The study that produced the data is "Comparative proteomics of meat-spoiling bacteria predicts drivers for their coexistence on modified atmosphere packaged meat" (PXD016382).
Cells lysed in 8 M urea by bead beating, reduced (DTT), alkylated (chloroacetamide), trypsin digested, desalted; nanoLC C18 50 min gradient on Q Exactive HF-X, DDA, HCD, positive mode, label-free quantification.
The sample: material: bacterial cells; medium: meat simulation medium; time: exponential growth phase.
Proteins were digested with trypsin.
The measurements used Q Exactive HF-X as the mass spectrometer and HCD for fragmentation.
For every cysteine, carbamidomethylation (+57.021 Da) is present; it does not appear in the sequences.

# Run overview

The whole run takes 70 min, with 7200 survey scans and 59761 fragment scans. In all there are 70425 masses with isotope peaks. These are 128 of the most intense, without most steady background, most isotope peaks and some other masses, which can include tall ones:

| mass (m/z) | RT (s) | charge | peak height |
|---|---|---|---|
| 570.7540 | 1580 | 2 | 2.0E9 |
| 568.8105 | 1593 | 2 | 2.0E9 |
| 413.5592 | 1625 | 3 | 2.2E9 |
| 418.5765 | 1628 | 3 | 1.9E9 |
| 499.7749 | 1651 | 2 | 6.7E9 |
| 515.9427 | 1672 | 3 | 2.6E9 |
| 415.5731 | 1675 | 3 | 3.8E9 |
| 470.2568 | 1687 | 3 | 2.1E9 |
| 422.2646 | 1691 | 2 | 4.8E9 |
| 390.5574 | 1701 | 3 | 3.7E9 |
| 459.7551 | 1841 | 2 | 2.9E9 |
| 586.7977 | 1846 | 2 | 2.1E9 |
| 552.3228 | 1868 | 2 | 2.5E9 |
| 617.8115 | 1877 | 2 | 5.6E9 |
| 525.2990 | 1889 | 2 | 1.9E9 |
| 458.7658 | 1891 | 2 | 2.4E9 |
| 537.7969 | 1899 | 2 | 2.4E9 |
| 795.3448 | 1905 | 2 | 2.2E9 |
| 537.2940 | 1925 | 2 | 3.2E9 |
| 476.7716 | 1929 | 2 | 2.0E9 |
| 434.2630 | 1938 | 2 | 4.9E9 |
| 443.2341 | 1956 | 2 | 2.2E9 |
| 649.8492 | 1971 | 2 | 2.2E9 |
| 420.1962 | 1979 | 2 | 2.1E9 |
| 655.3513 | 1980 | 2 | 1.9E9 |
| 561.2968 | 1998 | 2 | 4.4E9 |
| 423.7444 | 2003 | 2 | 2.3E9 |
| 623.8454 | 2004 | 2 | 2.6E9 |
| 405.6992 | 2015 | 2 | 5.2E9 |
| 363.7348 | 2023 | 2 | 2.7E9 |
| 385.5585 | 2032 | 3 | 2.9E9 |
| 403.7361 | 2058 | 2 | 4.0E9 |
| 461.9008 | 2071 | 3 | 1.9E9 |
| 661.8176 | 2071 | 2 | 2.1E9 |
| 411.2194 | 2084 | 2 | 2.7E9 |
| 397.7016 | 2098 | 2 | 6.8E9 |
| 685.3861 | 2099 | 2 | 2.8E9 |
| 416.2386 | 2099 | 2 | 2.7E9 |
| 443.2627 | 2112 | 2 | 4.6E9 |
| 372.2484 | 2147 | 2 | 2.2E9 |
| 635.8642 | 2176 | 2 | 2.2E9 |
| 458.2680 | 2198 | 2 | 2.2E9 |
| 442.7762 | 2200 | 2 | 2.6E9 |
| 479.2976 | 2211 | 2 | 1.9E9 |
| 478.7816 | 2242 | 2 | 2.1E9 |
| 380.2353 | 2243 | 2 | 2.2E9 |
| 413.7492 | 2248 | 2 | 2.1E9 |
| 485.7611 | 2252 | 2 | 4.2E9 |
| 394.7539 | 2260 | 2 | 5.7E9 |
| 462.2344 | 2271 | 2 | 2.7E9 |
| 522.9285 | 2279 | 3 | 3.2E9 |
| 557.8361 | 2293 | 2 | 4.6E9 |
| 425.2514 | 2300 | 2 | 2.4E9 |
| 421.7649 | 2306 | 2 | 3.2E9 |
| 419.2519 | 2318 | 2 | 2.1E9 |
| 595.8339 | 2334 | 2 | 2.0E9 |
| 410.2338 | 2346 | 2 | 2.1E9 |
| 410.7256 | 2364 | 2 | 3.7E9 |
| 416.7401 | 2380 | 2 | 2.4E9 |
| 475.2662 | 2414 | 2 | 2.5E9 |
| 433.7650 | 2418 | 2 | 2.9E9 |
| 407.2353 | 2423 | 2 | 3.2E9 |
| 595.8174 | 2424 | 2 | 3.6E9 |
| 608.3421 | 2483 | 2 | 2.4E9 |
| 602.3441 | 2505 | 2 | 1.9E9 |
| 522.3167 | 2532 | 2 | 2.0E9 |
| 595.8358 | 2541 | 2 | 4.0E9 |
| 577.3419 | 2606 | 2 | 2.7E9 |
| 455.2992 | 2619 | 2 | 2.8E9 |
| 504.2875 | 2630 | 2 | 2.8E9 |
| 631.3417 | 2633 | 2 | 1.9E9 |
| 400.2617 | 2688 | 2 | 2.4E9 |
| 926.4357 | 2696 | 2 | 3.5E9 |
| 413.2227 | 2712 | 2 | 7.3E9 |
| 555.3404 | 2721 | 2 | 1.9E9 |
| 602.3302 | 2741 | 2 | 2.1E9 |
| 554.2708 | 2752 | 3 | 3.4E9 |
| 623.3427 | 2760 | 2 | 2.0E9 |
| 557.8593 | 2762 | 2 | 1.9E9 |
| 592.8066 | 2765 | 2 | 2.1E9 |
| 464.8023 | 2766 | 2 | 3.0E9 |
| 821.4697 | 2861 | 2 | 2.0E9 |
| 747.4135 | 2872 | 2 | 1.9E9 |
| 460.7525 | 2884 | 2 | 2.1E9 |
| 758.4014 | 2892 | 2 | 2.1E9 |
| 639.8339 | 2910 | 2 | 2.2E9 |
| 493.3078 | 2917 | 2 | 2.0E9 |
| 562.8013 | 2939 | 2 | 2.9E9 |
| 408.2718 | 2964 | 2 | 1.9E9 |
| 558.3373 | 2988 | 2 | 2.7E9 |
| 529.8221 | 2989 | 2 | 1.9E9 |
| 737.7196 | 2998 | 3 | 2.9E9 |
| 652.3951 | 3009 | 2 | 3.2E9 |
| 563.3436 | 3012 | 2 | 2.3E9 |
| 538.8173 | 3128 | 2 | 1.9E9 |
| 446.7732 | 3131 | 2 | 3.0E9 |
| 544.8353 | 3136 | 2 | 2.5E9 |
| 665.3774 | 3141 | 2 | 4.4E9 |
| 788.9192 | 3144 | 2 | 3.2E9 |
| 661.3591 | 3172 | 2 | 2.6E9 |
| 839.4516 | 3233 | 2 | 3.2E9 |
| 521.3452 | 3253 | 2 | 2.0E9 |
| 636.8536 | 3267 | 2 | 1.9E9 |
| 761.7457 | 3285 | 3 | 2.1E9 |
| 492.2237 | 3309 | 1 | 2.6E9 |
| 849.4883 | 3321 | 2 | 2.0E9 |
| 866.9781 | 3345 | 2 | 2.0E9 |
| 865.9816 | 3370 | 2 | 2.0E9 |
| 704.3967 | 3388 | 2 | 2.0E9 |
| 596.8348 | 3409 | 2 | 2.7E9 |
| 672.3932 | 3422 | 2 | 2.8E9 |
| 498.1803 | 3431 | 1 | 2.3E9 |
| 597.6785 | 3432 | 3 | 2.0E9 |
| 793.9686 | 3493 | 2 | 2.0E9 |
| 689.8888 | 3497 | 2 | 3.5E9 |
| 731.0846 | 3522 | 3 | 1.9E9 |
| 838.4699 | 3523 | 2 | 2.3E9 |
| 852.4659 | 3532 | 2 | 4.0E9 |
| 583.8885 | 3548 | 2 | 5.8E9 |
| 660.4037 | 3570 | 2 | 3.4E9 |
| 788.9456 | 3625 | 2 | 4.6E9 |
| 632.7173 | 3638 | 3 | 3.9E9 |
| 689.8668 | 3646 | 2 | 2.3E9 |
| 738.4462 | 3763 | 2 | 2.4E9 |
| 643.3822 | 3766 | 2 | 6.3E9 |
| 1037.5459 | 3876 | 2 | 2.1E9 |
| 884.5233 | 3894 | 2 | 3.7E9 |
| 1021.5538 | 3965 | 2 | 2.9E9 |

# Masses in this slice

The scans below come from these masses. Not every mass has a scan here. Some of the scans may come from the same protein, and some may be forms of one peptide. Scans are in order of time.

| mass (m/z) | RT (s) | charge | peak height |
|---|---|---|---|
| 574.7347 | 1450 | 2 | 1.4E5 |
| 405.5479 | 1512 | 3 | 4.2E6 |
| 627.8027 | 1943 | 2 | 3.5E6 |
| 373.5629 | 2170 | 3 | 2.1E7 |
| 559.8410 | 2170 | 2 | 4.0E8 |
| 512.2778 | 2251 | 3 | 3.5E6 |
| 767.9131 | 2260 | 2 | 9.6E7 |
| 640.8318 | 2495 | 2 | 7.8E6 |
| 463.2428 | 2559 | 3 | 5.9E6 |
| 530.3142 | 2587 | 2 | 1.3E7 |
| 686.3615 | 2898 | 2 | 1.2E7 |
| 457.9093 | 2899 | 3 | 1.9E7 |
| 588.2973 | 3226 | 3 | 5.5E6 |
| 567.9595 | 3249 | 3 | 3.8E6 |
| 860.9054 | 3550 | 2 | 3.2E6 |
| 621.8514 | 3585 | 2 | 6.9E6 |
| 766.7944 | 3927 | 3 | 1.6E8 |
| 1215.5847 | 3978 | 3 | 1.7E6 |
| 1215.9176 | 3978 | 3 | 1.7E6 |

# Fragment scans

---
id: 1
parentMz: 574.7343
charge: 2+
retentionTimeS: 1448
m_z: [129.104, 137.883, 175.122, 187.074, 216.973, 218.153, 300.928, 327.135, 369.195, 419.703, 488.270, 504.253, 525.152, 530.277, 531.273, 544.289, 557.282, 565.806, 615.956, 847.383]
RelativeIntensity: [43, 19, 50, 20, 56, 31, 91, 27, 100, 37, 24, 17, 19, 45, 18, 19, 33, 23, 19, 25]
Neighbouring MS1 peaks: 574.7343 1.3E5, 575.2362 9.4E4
Candidate peptides: unknown

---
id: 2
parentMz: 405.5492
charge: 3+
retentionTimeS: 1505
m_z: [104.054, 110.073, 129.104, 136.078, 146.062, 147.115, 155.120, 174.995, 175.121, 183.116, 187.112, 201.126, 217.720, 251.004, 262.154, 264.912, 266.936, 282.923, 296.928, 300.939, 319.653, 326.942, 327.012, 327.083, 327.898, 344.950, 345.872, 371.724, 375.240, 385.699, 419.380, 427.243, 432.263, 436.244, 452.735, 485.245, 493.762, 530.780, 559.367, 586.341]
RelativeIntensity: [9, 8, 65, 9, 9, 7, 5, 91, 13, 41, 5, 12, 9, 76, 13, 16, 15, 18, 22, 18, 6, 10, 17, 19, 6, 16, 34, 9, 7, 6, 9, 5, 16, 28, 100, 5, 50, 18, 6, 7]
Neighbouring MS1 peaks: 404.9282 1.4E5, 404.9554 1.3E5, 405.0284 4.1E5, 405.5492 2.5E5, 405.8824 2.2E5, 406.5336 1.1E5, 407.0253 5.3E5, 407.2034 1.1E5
Candidate peptides:
1. EVDERPTGVGR (99%)
From: NUDIX hydrolase (CNY62_00545, A0A1D2K2P5)
Ions assigned:
  493.762 y9²⁺
  436.244 y8²⁺
  175.121 y1
  201.126 a2
  371.724 y7²⁺
  586.341 y6
  427.243 y8-H2O²⁺
  485.245 y9-NH3²⁺

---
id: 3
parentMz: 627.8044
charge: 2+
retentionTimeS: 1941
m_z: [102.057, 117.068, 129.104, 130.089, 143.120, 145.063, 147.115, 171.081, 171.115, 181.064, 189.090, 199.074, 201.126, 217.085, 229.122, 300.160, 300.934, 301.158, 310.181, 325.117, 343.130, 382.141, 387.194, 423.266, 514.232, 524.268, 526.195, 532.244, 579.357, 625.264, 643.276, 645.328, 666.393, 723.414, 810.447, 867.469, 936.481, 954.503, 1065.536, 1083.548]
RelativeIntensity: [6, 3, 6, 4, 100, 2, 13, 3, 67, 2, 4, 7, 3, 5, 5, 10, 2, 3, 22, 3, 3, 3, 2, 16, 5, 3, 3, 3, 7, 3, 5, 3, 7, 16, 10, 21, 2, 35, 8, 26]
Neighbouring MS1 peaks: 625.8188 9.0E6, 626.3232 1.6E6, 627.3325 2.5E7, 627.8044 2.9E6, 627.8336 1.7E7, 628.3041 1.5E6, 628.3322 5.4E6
Candidate peptides:
1. SPTSDGTLM(+15.99)AMK (40%)
2. SPTSDGTLMAM(+15.99)K (20%)
From: Cysteine desulfurase (CNY62_09260, A0A1D2KXT7), if the peptide is right
Ions assigned (first sequence):
  147.115 y1
  130.089 y1-NH3

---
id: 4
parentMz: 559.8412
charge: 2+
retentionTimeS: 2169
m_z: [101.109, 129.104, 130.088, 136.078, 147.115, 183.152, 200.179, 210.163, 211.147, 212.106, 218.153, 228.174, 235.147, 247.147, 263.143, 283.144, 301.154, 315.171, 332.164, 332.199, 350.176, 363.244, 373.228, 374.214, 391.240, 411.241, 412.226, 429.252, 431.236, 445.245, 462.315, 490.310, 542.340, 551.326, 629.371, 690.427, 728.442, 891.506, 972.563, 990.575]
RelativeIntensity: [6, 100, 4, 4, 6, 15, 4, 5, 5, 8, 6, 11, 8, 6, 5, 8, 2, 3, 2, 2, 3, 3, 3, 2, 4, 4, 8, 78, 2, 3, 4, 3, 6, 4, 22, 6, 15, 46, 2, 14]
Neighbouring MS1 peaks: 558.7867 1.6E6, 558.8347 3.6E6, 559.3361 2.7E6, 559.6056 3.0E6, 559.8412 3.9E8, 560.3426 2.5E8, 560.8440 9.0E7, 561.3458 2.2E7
Candidate peptides:
1. KVYVSIPNAK (99%)
From: 30S ribosomal protein S1 (rpfA, A0A1D2LUN4)
Ions assigned:
  129.104 y1-H2O
  429.252 y4
  891.506 y8
  629.371 y6
  728.442 y7
  990.575 y9
  228.174 b2
  283.144 int PNA
  412.226 y4-NH3
  235.147 int VY-CO
  212.106 int PN
  542.340 y5
  218.153 y2
  101.109 a1
  147.115 y1
  690.427 b6
  211.147 b2-NH3
  263.143 int VY
  210.163 b2-H2O
  551.326 prec-NH3²⁺
  462.315 a4
  391.240 b3
  200.179 a2
  136.078 immonium Y
  411.241 y4-H2O
  130.088 y1-NH3
  373.228 b3-H2O
  490.310 b4
  350.176 int YVS
  363.244 a3
  315.171 y3-NH3
  332.164 int YVS-H2O
  332.199 y3
  374.214 b3-NH3
  972.563 b9

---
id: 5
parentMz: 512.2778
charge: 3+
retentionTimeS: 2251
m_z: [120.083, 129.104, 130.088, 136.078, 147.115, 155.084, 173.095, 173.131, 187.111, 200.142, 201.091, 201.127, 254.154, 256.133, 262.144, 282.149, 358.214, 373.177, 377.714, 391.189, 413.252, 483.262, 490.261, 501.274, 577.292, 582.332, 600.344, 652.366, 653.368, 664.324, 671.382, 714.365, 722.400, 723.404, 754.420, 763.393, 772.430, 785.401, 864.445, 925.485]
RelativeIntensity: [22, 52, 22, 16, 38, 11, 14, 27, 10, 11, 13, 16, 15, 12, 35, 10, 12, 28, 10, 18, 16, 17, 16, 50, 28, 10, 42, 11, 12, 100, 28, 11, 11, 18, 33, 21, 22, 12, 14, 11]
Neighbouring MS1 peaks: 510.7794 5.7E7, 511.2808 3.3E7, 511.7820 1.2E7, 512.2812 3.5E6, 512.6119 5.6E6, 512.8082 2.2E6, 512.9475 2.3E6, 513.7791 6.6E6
Candidate peptides:
1. KGDTVVATVSSVEDK (99%)
From: 30S ribosomal protein S1 (rpfA, A0A1D2LUN4)
Ions assigned:
  664.324 y6
  129.104 y1-H2O
  501.274 b5
  600.344 b6
  147.115 y1
  262.144 y2
  754.420 b8-H2O
  577.292 y5
  373.177 y3-H2O
  671.382 b7
  173.131 int TV-CO
  130.088 y1-NH3
  772.430 b8
  763.393 y7
  391.189 y3
  483.262 b5-H2O
  201.127 int TV
  490.261 y4
  864.445 y8
  173.095 int AT
  653.368 b7-H2O
  155.084 int AT-H2O
  582.332 b6-H2O
  187.111 int VS
  377.714 b8-H2O²⁺

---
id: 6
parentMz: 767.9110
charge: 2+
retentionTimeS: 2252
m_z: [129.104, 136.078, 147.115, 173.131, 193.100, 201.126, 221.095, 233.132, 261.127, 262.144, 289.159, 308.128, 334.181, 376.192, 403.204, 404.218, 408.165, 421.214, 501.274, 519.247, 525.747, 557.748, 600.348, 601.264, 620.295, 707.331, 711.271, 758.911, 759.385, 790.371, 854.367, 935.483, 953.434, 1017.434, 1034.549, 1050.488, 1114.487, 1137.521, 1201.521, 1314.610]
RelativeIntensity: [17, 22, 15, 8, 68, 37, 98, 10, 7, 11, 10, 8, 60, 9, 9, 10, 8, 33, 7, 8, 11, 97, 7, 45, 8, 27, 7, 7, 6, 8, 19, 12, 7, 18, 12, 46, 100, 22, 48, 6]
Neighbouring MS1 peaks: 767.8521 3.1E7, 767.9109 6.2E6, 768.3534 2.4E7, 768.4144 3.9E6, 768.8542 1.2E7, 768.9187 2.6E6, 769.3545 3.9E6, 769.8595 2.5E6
Same neutral mass as scan 5, at another charge and at about the same time. Shared peaks include that scan's b5, b6, y1 and y2.
Candidate peptides:
1. KGDTVVATVSSVEDK (90%)
From: 30S ribosomal protein S1 (rpfA, A0A1D2LUN4)
Ions assigned:
  129.104 y1-H2O
  147.115 y1
  1034.549 y10
  935.483 y9
  262.144 y2
  758.911 prec-H2O²⁺
  501.274 b5
  600.348 b6
Further peaks fit a co-eluting peptide: GYLSPYM(+15.99)STDQEK, charge 2, m/z 767.85; its peaks: b2 221.095, b3 334.181, y3 404.218, b4 421.214, y4 519.247, y5 620.295, y6 707.331, y7 854.367, y8 1017.434, y9 1114.487, y10 1201.521, y11 1314.610

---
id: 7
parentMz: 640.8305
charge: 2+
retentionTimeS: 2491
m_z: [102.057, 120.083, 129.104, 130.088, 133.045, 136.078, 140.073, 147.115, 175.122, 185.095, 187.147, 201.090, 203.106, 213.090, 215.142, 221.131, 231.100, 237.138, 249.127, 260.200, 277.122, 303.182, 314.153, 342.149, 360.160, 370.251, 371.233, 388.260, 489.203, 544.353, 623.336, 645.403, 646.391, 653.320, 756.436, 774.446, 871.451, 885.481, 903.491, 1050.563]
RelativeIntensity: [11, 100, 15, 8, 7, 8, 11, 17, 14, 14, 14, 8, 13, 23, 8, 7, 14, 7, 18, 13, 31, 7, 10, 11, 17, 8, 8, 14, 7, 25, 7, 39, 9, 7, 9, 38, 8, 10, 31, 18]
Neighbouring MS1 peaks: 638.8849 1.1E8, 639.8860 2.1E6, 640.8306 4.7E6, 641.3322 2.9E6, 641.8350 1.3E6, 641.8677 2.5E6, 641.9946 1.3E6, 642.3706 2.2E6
Candidate peptides:
1. ETFEETGVQLK (99%)
From: NUDIX hydrolase (CNY62_00545, A0A1D2K2P5)
Ions assigned:
  120.083 immonium F
  645.403 y6
  774.446 y7
  277.122 int FE
  903.491 y8
  544.353 y5
  213.090 b2-H2O
  249.127 int TF
  1050.563 y9
  147.115 y1
  360.160 b3-H2O
  129.104 y1-H2O
  231.100 b2
  388.260 y3
  203.106 a2
  260.200 y2
  102.057 a1
  885.481 y8-H2O
  756.436 y7-H2O
  371.233 y3-NH3
  130.088 y1-NH3
  370.251 y3-H2O
  221.131 int TF-CO
  489.203 b4-H2O

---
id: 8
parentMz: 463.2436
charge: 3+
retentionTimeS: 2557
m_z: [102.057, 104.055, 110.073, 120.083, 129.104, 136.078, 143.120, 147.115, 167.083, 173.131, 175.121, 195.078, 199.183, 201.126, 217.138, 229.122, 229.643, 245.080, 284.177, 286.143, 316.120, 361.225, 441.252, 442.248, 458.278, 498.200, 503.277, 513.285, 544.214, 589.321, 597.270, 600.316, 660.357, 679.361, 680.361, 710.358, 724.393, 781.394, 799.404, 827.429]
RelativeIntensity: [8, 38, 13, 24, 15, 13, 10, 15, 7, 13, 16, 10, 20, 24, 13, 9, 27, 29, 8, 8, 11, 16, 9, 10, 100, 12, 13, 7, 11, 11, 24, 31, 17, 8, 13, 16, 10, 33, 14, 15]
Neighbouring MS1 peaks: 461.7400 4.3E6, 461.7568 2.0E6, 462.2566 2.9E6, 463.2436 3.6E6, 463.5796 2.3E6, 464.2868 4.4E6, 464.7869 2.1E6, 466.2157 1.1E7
Candidate peptides:
1. EM(+15.99)GIDLLSASAHK (90%)
From: Cysteine desulfurase (CNY62_09260, A0A1D2KXT7)
Ions assigned:
  104.055 immonium M
  600.316 y6
  129.104 y1-H2O
  147.115 y1
  110.073 immonium H
  544.214 b5-H2O
  442.248 y4
  724.393 b7-CH4SO
  286.143 int GID
  102.057 a1
  284.177 y2
  513.285 y5

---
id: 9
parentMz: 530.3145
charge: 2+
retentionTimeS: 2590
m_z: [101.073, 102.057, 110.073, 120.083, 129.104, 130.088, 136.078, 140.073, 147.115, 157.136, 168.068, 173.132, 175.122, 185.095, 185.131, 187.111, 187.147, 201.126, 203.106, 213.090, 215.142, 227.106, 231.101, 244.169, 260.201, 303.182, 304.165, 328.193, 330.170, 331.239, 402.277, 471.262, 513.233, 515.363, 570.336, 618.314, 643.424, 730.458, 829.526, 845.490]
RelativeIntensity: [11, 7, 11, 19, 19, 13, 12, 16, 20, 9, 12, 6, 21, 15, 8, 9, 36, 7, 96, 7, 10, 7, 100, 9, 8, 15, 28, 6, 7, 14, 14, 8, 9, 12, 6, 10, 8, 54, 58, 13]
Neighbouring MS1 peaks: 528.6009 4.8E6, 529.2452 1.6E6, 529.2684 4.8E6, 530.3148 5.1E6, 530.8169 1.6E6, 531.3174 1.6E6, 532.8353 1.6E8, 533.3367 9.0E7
Candidate peptides:
1. TEVSQLAALK (99%)
From: Cysteine desulfurase (CNY62_09260, A0A1D2KXT7)
Ions assigned:
  231.101 b2
  203.106 a2
  829.526 y8
  730.458 y7
  147.115 y1
  129.104 y1-H2O
  331.239 y3
  402.277 y4
  130.088 y1-NH3
  515.363 y5
  101.073 immonium Q
  187.111 int VS
  157.136 int LA-CO
  185.131 int LA
  260.201 y2
  643.424 y6
  213.090 b2-H2O
  102.057 immonium E
  330.170 b3

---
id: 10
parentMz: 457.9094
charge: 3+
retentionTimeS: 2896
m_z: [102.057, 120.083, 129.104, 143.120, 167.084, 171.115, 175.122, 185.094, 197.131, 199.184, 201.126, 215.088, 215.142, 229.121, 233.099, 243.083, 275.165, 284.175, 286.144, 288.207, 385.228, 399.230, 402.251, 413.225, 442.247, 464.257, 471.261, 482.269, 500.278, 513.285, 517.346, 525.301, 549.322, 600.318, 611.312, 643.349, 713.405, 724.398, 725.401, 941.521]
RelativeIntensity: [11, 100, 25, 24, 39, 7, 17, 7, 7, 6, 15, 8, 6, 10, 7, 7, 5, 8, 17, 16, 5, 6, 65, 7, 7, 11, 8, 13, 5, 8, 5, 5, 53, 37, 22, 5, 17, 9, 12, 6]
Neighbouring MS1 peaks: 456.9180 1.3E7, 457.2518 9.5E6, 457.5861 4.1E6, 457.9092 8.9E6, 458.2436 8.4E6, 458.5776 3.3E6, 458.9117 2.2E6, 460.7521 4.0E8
Relative to scan 8, this peptide measures about 16.00 Da lighter. Shared peaks include that scan's y2, y4, y5 and y6.
Candidate peptides:
1. EMGIDLLSASAHK (99%)
From: Cysteine desulfurase (CNY62_09260, A0A1D2KXT7)
Ions assigned:
  600.318 y6
  129.104 y1-H2O
  713.405 y7
  102.057 a1
  513.285 y5
  471.261 y9²⁺
  284.175 y2
  442.247 y4
  243.083 b2-H2O
  233.099 a2
  941.521 y9

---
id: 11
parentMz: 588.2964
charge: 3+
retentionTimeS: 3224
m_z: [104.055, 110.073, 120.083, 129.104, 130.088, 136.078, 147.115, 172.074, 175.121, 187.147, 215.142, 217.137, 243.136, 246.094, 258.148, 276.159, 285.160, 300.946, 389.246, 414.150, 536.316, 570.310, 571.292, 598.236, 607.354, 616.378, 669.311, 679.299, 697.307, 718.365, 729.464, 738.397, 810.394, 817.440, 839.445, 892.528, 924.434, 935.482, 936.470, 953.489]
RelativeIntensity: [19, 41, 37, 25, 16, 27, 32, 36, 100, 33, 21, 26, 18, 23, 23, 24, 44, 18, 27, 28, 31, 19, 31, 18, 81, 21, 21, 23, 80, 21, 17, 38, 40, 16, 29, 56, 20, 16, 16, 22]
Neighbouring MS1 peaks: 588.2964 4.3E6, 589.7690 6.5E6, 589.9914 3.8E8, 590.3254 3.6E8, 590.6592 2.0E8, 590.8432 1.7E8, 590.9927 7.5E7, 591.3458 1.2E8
Candidate peptides:
1. M(+15.99)EHPSVLNTMAFLEK (99%)
From: Cysteine desulfurase (CNY62_09260, A0A1D2KXT7)
Ions assigned:
  607.354 y5
  697.307 b6
  110.073 immonium H
  810.394 b7
  738.397 y6
  120.083 immonium F
  147.115 y1
  536.316 y4
  839.445 y7
  414.150 b3
  389.246 y3
  129.104 y1-H2O
  276.159 y2
  258.148 y2-H2O
  679.299 b6-H2O
  953.489 y8
  669.311 a6
  215.142 int LE-CO
  924.434 b8
  104.055 immonium M
  598.236 b5
  243.136 int LE
  936.470 y8-NH3
  935.482 y8-H2O
  130.088 y1-NH3
Further peaks fit a co-eluting peptide: NGIYIIDLQK, charge 2, m/z 588.84; its peaks: b2 172.074, b3 285.160, y5 616.378, y6 729.464, y7 892.528

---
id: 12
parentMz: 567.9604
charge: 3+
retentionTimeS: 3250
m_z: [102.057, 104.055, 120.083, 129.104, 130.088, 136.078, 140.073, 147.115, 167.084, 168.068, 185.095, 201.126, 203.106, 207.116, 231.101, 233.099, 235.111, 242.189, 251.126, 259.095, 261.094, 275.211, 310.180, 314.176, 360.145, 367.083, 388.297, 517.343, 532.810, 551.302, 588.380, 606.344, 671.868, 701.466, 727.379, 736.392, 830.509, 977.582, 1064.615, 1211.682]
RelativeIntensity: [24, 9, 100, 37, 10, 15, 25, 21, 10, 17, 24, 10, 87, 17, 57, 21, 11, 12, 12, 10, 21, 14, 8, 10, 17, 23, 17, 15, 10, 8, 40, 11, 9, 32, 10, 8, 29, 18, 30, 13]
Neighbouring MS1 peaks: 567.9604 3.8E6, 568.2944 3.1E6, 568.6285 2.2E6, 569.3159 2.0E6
Candidate peptides:
1. TEEMFSFEIAELKK (99%)
From: 30S ribosomal protein S1 (rpfA, A0A1D2LUN4)
Ions assigned:
  120.083 immonium F
  203.106 a2
  231.101 b2
  588.380 y5
  129.104 y1-H2O
  701.466 y6
  1064.615 y9
  830.509 y7
  102.057 immonium E
  147.115 y1
  233.099 int EM-CO
  261.094 int EM
  977.582 y8
  388.297 y3
  207.116 int FS-CO
  360.145 b3
  517.343 y4
  275.211 y2
  1211.682 y10
  242.189 int LK
  606.344 y10²⁺
  235.111 int FS
  130.088 y1-NH3
  259.095 int EE
  314.176 int EIA
  727.379 y12-H2O²⁺
  532.810 y9²⁺
  671.868 y11²⁺
  104.055 immonium M
  736.392 y12²⁺

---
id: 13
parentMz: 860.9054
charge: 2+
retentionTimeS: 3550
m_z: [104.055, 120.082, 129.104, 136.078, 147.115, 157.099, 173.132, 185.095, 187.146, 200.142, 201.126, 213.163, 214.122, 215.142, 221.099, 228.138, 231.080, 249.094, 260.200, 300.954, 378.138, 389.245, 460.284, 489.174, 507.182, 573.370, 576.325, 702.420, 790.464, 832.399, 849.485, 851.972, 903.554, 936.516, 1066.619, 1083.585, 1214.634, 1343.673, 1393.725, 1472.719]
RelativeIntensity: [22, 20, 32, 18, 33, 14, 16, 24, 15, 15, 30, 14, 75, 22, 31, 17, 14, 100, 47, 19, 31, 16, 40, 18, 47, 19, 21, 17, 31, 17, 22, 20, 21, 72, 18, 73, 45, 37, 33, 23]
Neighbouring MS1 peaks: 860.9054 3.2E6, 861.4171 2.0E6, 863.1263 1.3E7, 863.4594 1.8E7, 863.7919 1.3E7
Candidate peptides:
1. M(+15.99)TEEMFSFEIAELK (99%)
From: 30S ribosomal protein S1 (rpfA, A0A1D2LUN4)
Ions assigned:
  249.094 b2
  1083.585 y9
  936.516 y8
  260.200 y2
  507.182 b4
  1214.634 y10
  460.284 y4
  1343.673 y11
  147.115 y1
  129.104 y1-H2O
  378.138 b3
  221.099 a2
  185.095 b2-CH4SO
  1472.719 y12
  849.485 y7
  104.055 immonium M
  120.082 immonium F
  573.370 y5
  489.174 b4-H2O
  702.420 y6
  389.245 y3
  231.080 b2-H2O

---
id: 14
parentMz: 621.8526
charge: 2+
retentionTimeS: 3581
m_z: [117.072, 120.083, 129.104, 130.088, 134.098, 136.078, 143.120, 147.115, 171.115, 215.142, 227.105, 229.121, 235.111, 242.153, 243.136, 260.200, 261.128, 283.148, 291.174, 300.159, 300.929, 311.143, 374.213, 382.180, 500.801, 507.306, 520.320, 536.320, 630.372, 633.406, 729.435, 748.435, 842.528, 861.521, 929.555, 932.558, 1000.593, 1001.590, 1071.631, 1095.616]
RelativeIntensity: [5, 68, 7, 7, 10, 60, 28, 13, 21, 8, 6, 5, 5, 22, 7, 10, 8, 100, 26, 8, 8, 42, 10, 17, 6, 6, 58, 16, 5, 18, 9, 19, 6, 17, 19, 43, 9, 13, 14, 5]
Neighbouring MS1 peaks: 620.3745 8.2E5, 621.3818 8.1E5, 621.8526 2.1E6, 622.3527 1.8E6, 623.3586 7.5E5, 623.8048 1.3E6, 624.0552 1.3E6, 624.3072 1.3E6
Candidate peptides:
1. FYALDIPYLK (99%)
From: NUDIX hydrolase (CNY62_00545, A0A1D2K2P5)
Ions assigned:
  283.148 a2
  120.083 immonium F
  136.078 immonium Y
  520.320 y4
  932.558 y8
  311.143 b2
  748.435 y6
  633.406 y5
  382.180 b3
  861.521 y7
  147.115 y1
  374.213 int IPY
  260.200 y2
  300.159 int ALD
  261.128 int PY
  130.088 y1-NH3
  129.104 y1-H2O
  235.111 int YA
  229.121 int LD
  1095.616 y9

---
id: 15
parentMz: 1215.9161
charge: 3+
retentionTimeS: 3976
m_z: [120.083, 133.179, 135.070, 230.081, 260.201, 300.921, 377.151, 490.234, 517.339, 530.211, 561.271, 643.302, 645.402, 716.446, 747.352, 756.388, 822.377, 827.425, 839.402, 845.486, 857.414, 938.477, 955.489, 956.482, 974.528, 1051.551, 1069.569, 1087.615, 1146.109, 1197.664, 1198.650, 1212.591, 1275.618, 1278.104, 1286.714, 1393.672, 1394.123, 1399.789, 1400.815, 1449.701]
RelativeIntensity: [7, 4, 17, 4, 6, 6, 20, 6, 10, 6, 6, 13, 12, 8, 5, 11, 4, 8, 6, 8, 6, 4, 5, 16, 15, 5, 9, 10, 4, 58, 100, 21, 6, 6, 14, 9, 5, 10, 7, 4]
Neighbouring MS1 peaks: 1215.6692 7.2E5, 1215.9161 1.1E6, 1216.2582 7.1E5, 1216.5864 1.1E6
Candidate peptides:
1. NDFIAWLTEMPGVTVYSSTEGAPHICCFSVQK picked at isotope +1 (90%)
From: Cysteine desulfurase (CNY62_09260, A0A1D2KXT7)
Ions assigned:
  1212.591 y22²⁺
  377.151 b3
  120.083 immonium F
  490.234 b4
  1275.618 y10
  561.271 b5
  1278.104 y23²⁺
  747.352 b6
  1449.701 y26²⁺
  230.081 b2

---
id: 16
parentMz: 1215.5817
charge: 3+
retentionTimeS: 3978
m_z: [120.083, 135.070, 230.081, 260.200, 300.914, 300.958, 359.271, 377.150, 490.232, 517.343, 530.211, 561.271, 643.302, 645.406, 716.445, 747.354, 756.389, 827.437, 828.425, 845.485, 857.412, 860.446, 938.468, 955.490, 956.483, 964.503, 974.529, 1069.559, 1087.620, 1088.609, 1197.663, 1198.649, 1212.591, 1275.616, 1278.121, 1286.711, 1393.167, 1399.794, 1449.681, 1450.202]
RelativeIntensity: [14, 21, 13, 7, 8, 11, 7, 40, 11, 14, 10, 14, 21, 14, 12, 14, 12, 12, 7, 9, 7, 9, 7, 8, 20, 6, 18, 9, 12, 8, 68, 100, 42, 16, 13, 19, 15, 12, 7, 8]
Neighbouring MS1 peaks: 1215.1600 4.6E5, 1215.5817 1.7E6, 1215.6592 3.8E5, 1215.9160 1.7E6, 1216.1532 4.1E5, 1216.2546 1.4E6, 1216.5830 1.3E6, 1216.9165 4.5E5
Candidate peptides:
1. NDFIAWLTEMPGVTVYSSTEGAPHICCFSVQK (90%)
From: Cysteine desulfurase (CNY62_09260, A0A1D2KXT7)
Ions assigned:
  1212.591 y22²⁺
  377.150 b3
  1275.616 y10
  1393.167 y25²⁺
  120.083 immonium F
  561.271 b5
  747.354 b6
  1278.121 y23²⁺
  230.081 b2
  490.232 b4
  860.446 b7
  1449.681 y26²⁺

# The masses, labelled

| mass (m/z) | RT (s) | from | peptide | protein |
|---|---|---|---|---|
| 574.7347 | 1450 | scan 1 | unlabelled | - |
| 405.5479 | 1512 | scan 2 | EVDERPTGVGR | NUDIX hydrolase (A0A1D2K2P5) |
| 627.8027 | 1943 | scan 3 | SPTSDGTLM(+15.99)AMK (only a guess) | Cysteine desulfurase (A0A1D2KXT7), if the peptide is right |
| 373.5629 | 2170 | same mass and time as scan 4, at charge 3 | KVYVSIPNAK | rpfA |
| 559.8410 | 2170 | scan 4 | KVYVSIPNAK | rpfA |
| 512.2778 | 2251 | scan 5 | KGDTVVATVSSVEDK | rpfA |
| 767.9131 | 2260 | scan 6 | KGDTVVATVSSVEDK | rpfA |
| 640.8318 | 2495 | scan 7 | ETFEETGVQLK | NUDIX hydrolase (A0A1D2K2P5) |
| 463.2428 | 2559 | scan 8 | EM(+15.99)GIDLLSASAHK | Cysteine desulfurase (A0A1D2KXT7) |
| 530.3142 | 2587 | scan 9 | TEVSQLAALK | Cysteine desulfurase (A0A1D2KXT7) |
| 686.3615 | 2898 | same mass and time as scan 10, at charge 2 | EMGIDLLSASAHK | Cysteine desulfurase (A0A1D2KXT7) |
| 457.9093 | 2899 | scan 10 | EMGIDLLSASAHK | Cysteine desulfurase (A0A1D2KXT7) |
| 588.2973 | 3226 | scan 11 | M(+15.99)EHPSVLNTMAFLEK | Cysteine desulfurase (A0A1D2KXT7) |
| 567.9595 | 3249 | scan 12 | TEEMFSFEIAELKK | rpfA |
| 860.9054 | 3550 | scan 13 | M(+15.99)TEEMFSFEIAELK | rpfA |
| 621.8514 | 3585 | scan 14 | FYALDIPYLK | NUDIX hydrolase (A0A1D2K2P5) |
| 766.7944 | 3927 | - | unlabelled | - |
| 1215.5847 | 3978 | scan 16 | NDFIAWLTEMPGVTVYSSTEGAPHICCFSVQK | Cysteine desulfurase (A0A1D2KXT7) |
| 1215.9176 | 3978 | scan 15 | NDFIAWLTEMPGVTVYSSTEGAPHICCFSVQK picked at isotope +1 | Cysteine desulfurase (A0A1D2KXT7) |

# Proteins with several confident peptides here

- Scans 2, 7 and 14: 3 peptides of NUDIX hydrolase (CNY62_00545, A0A1D2K2P5). These scans cover residues 91-101, 251-261 and 265-274 of its 274 residues.
- Scans 4, 5, 6, 12 and 13: 4 peptides of 30S ribosomal protein S1 (rpfA, A0A1D2LUN4). These scans cover residues 1-39 of its 393 residues.
- Scans 8, 9, 10, 11, 15 and 16: 4 peptides of Cysteine desulfurase (CNY62_09260, A0A1D2KXT7). These scans cover residues 96-110, 189-201 and 258-299 of its 379 residues. Scan 3 may belong here too.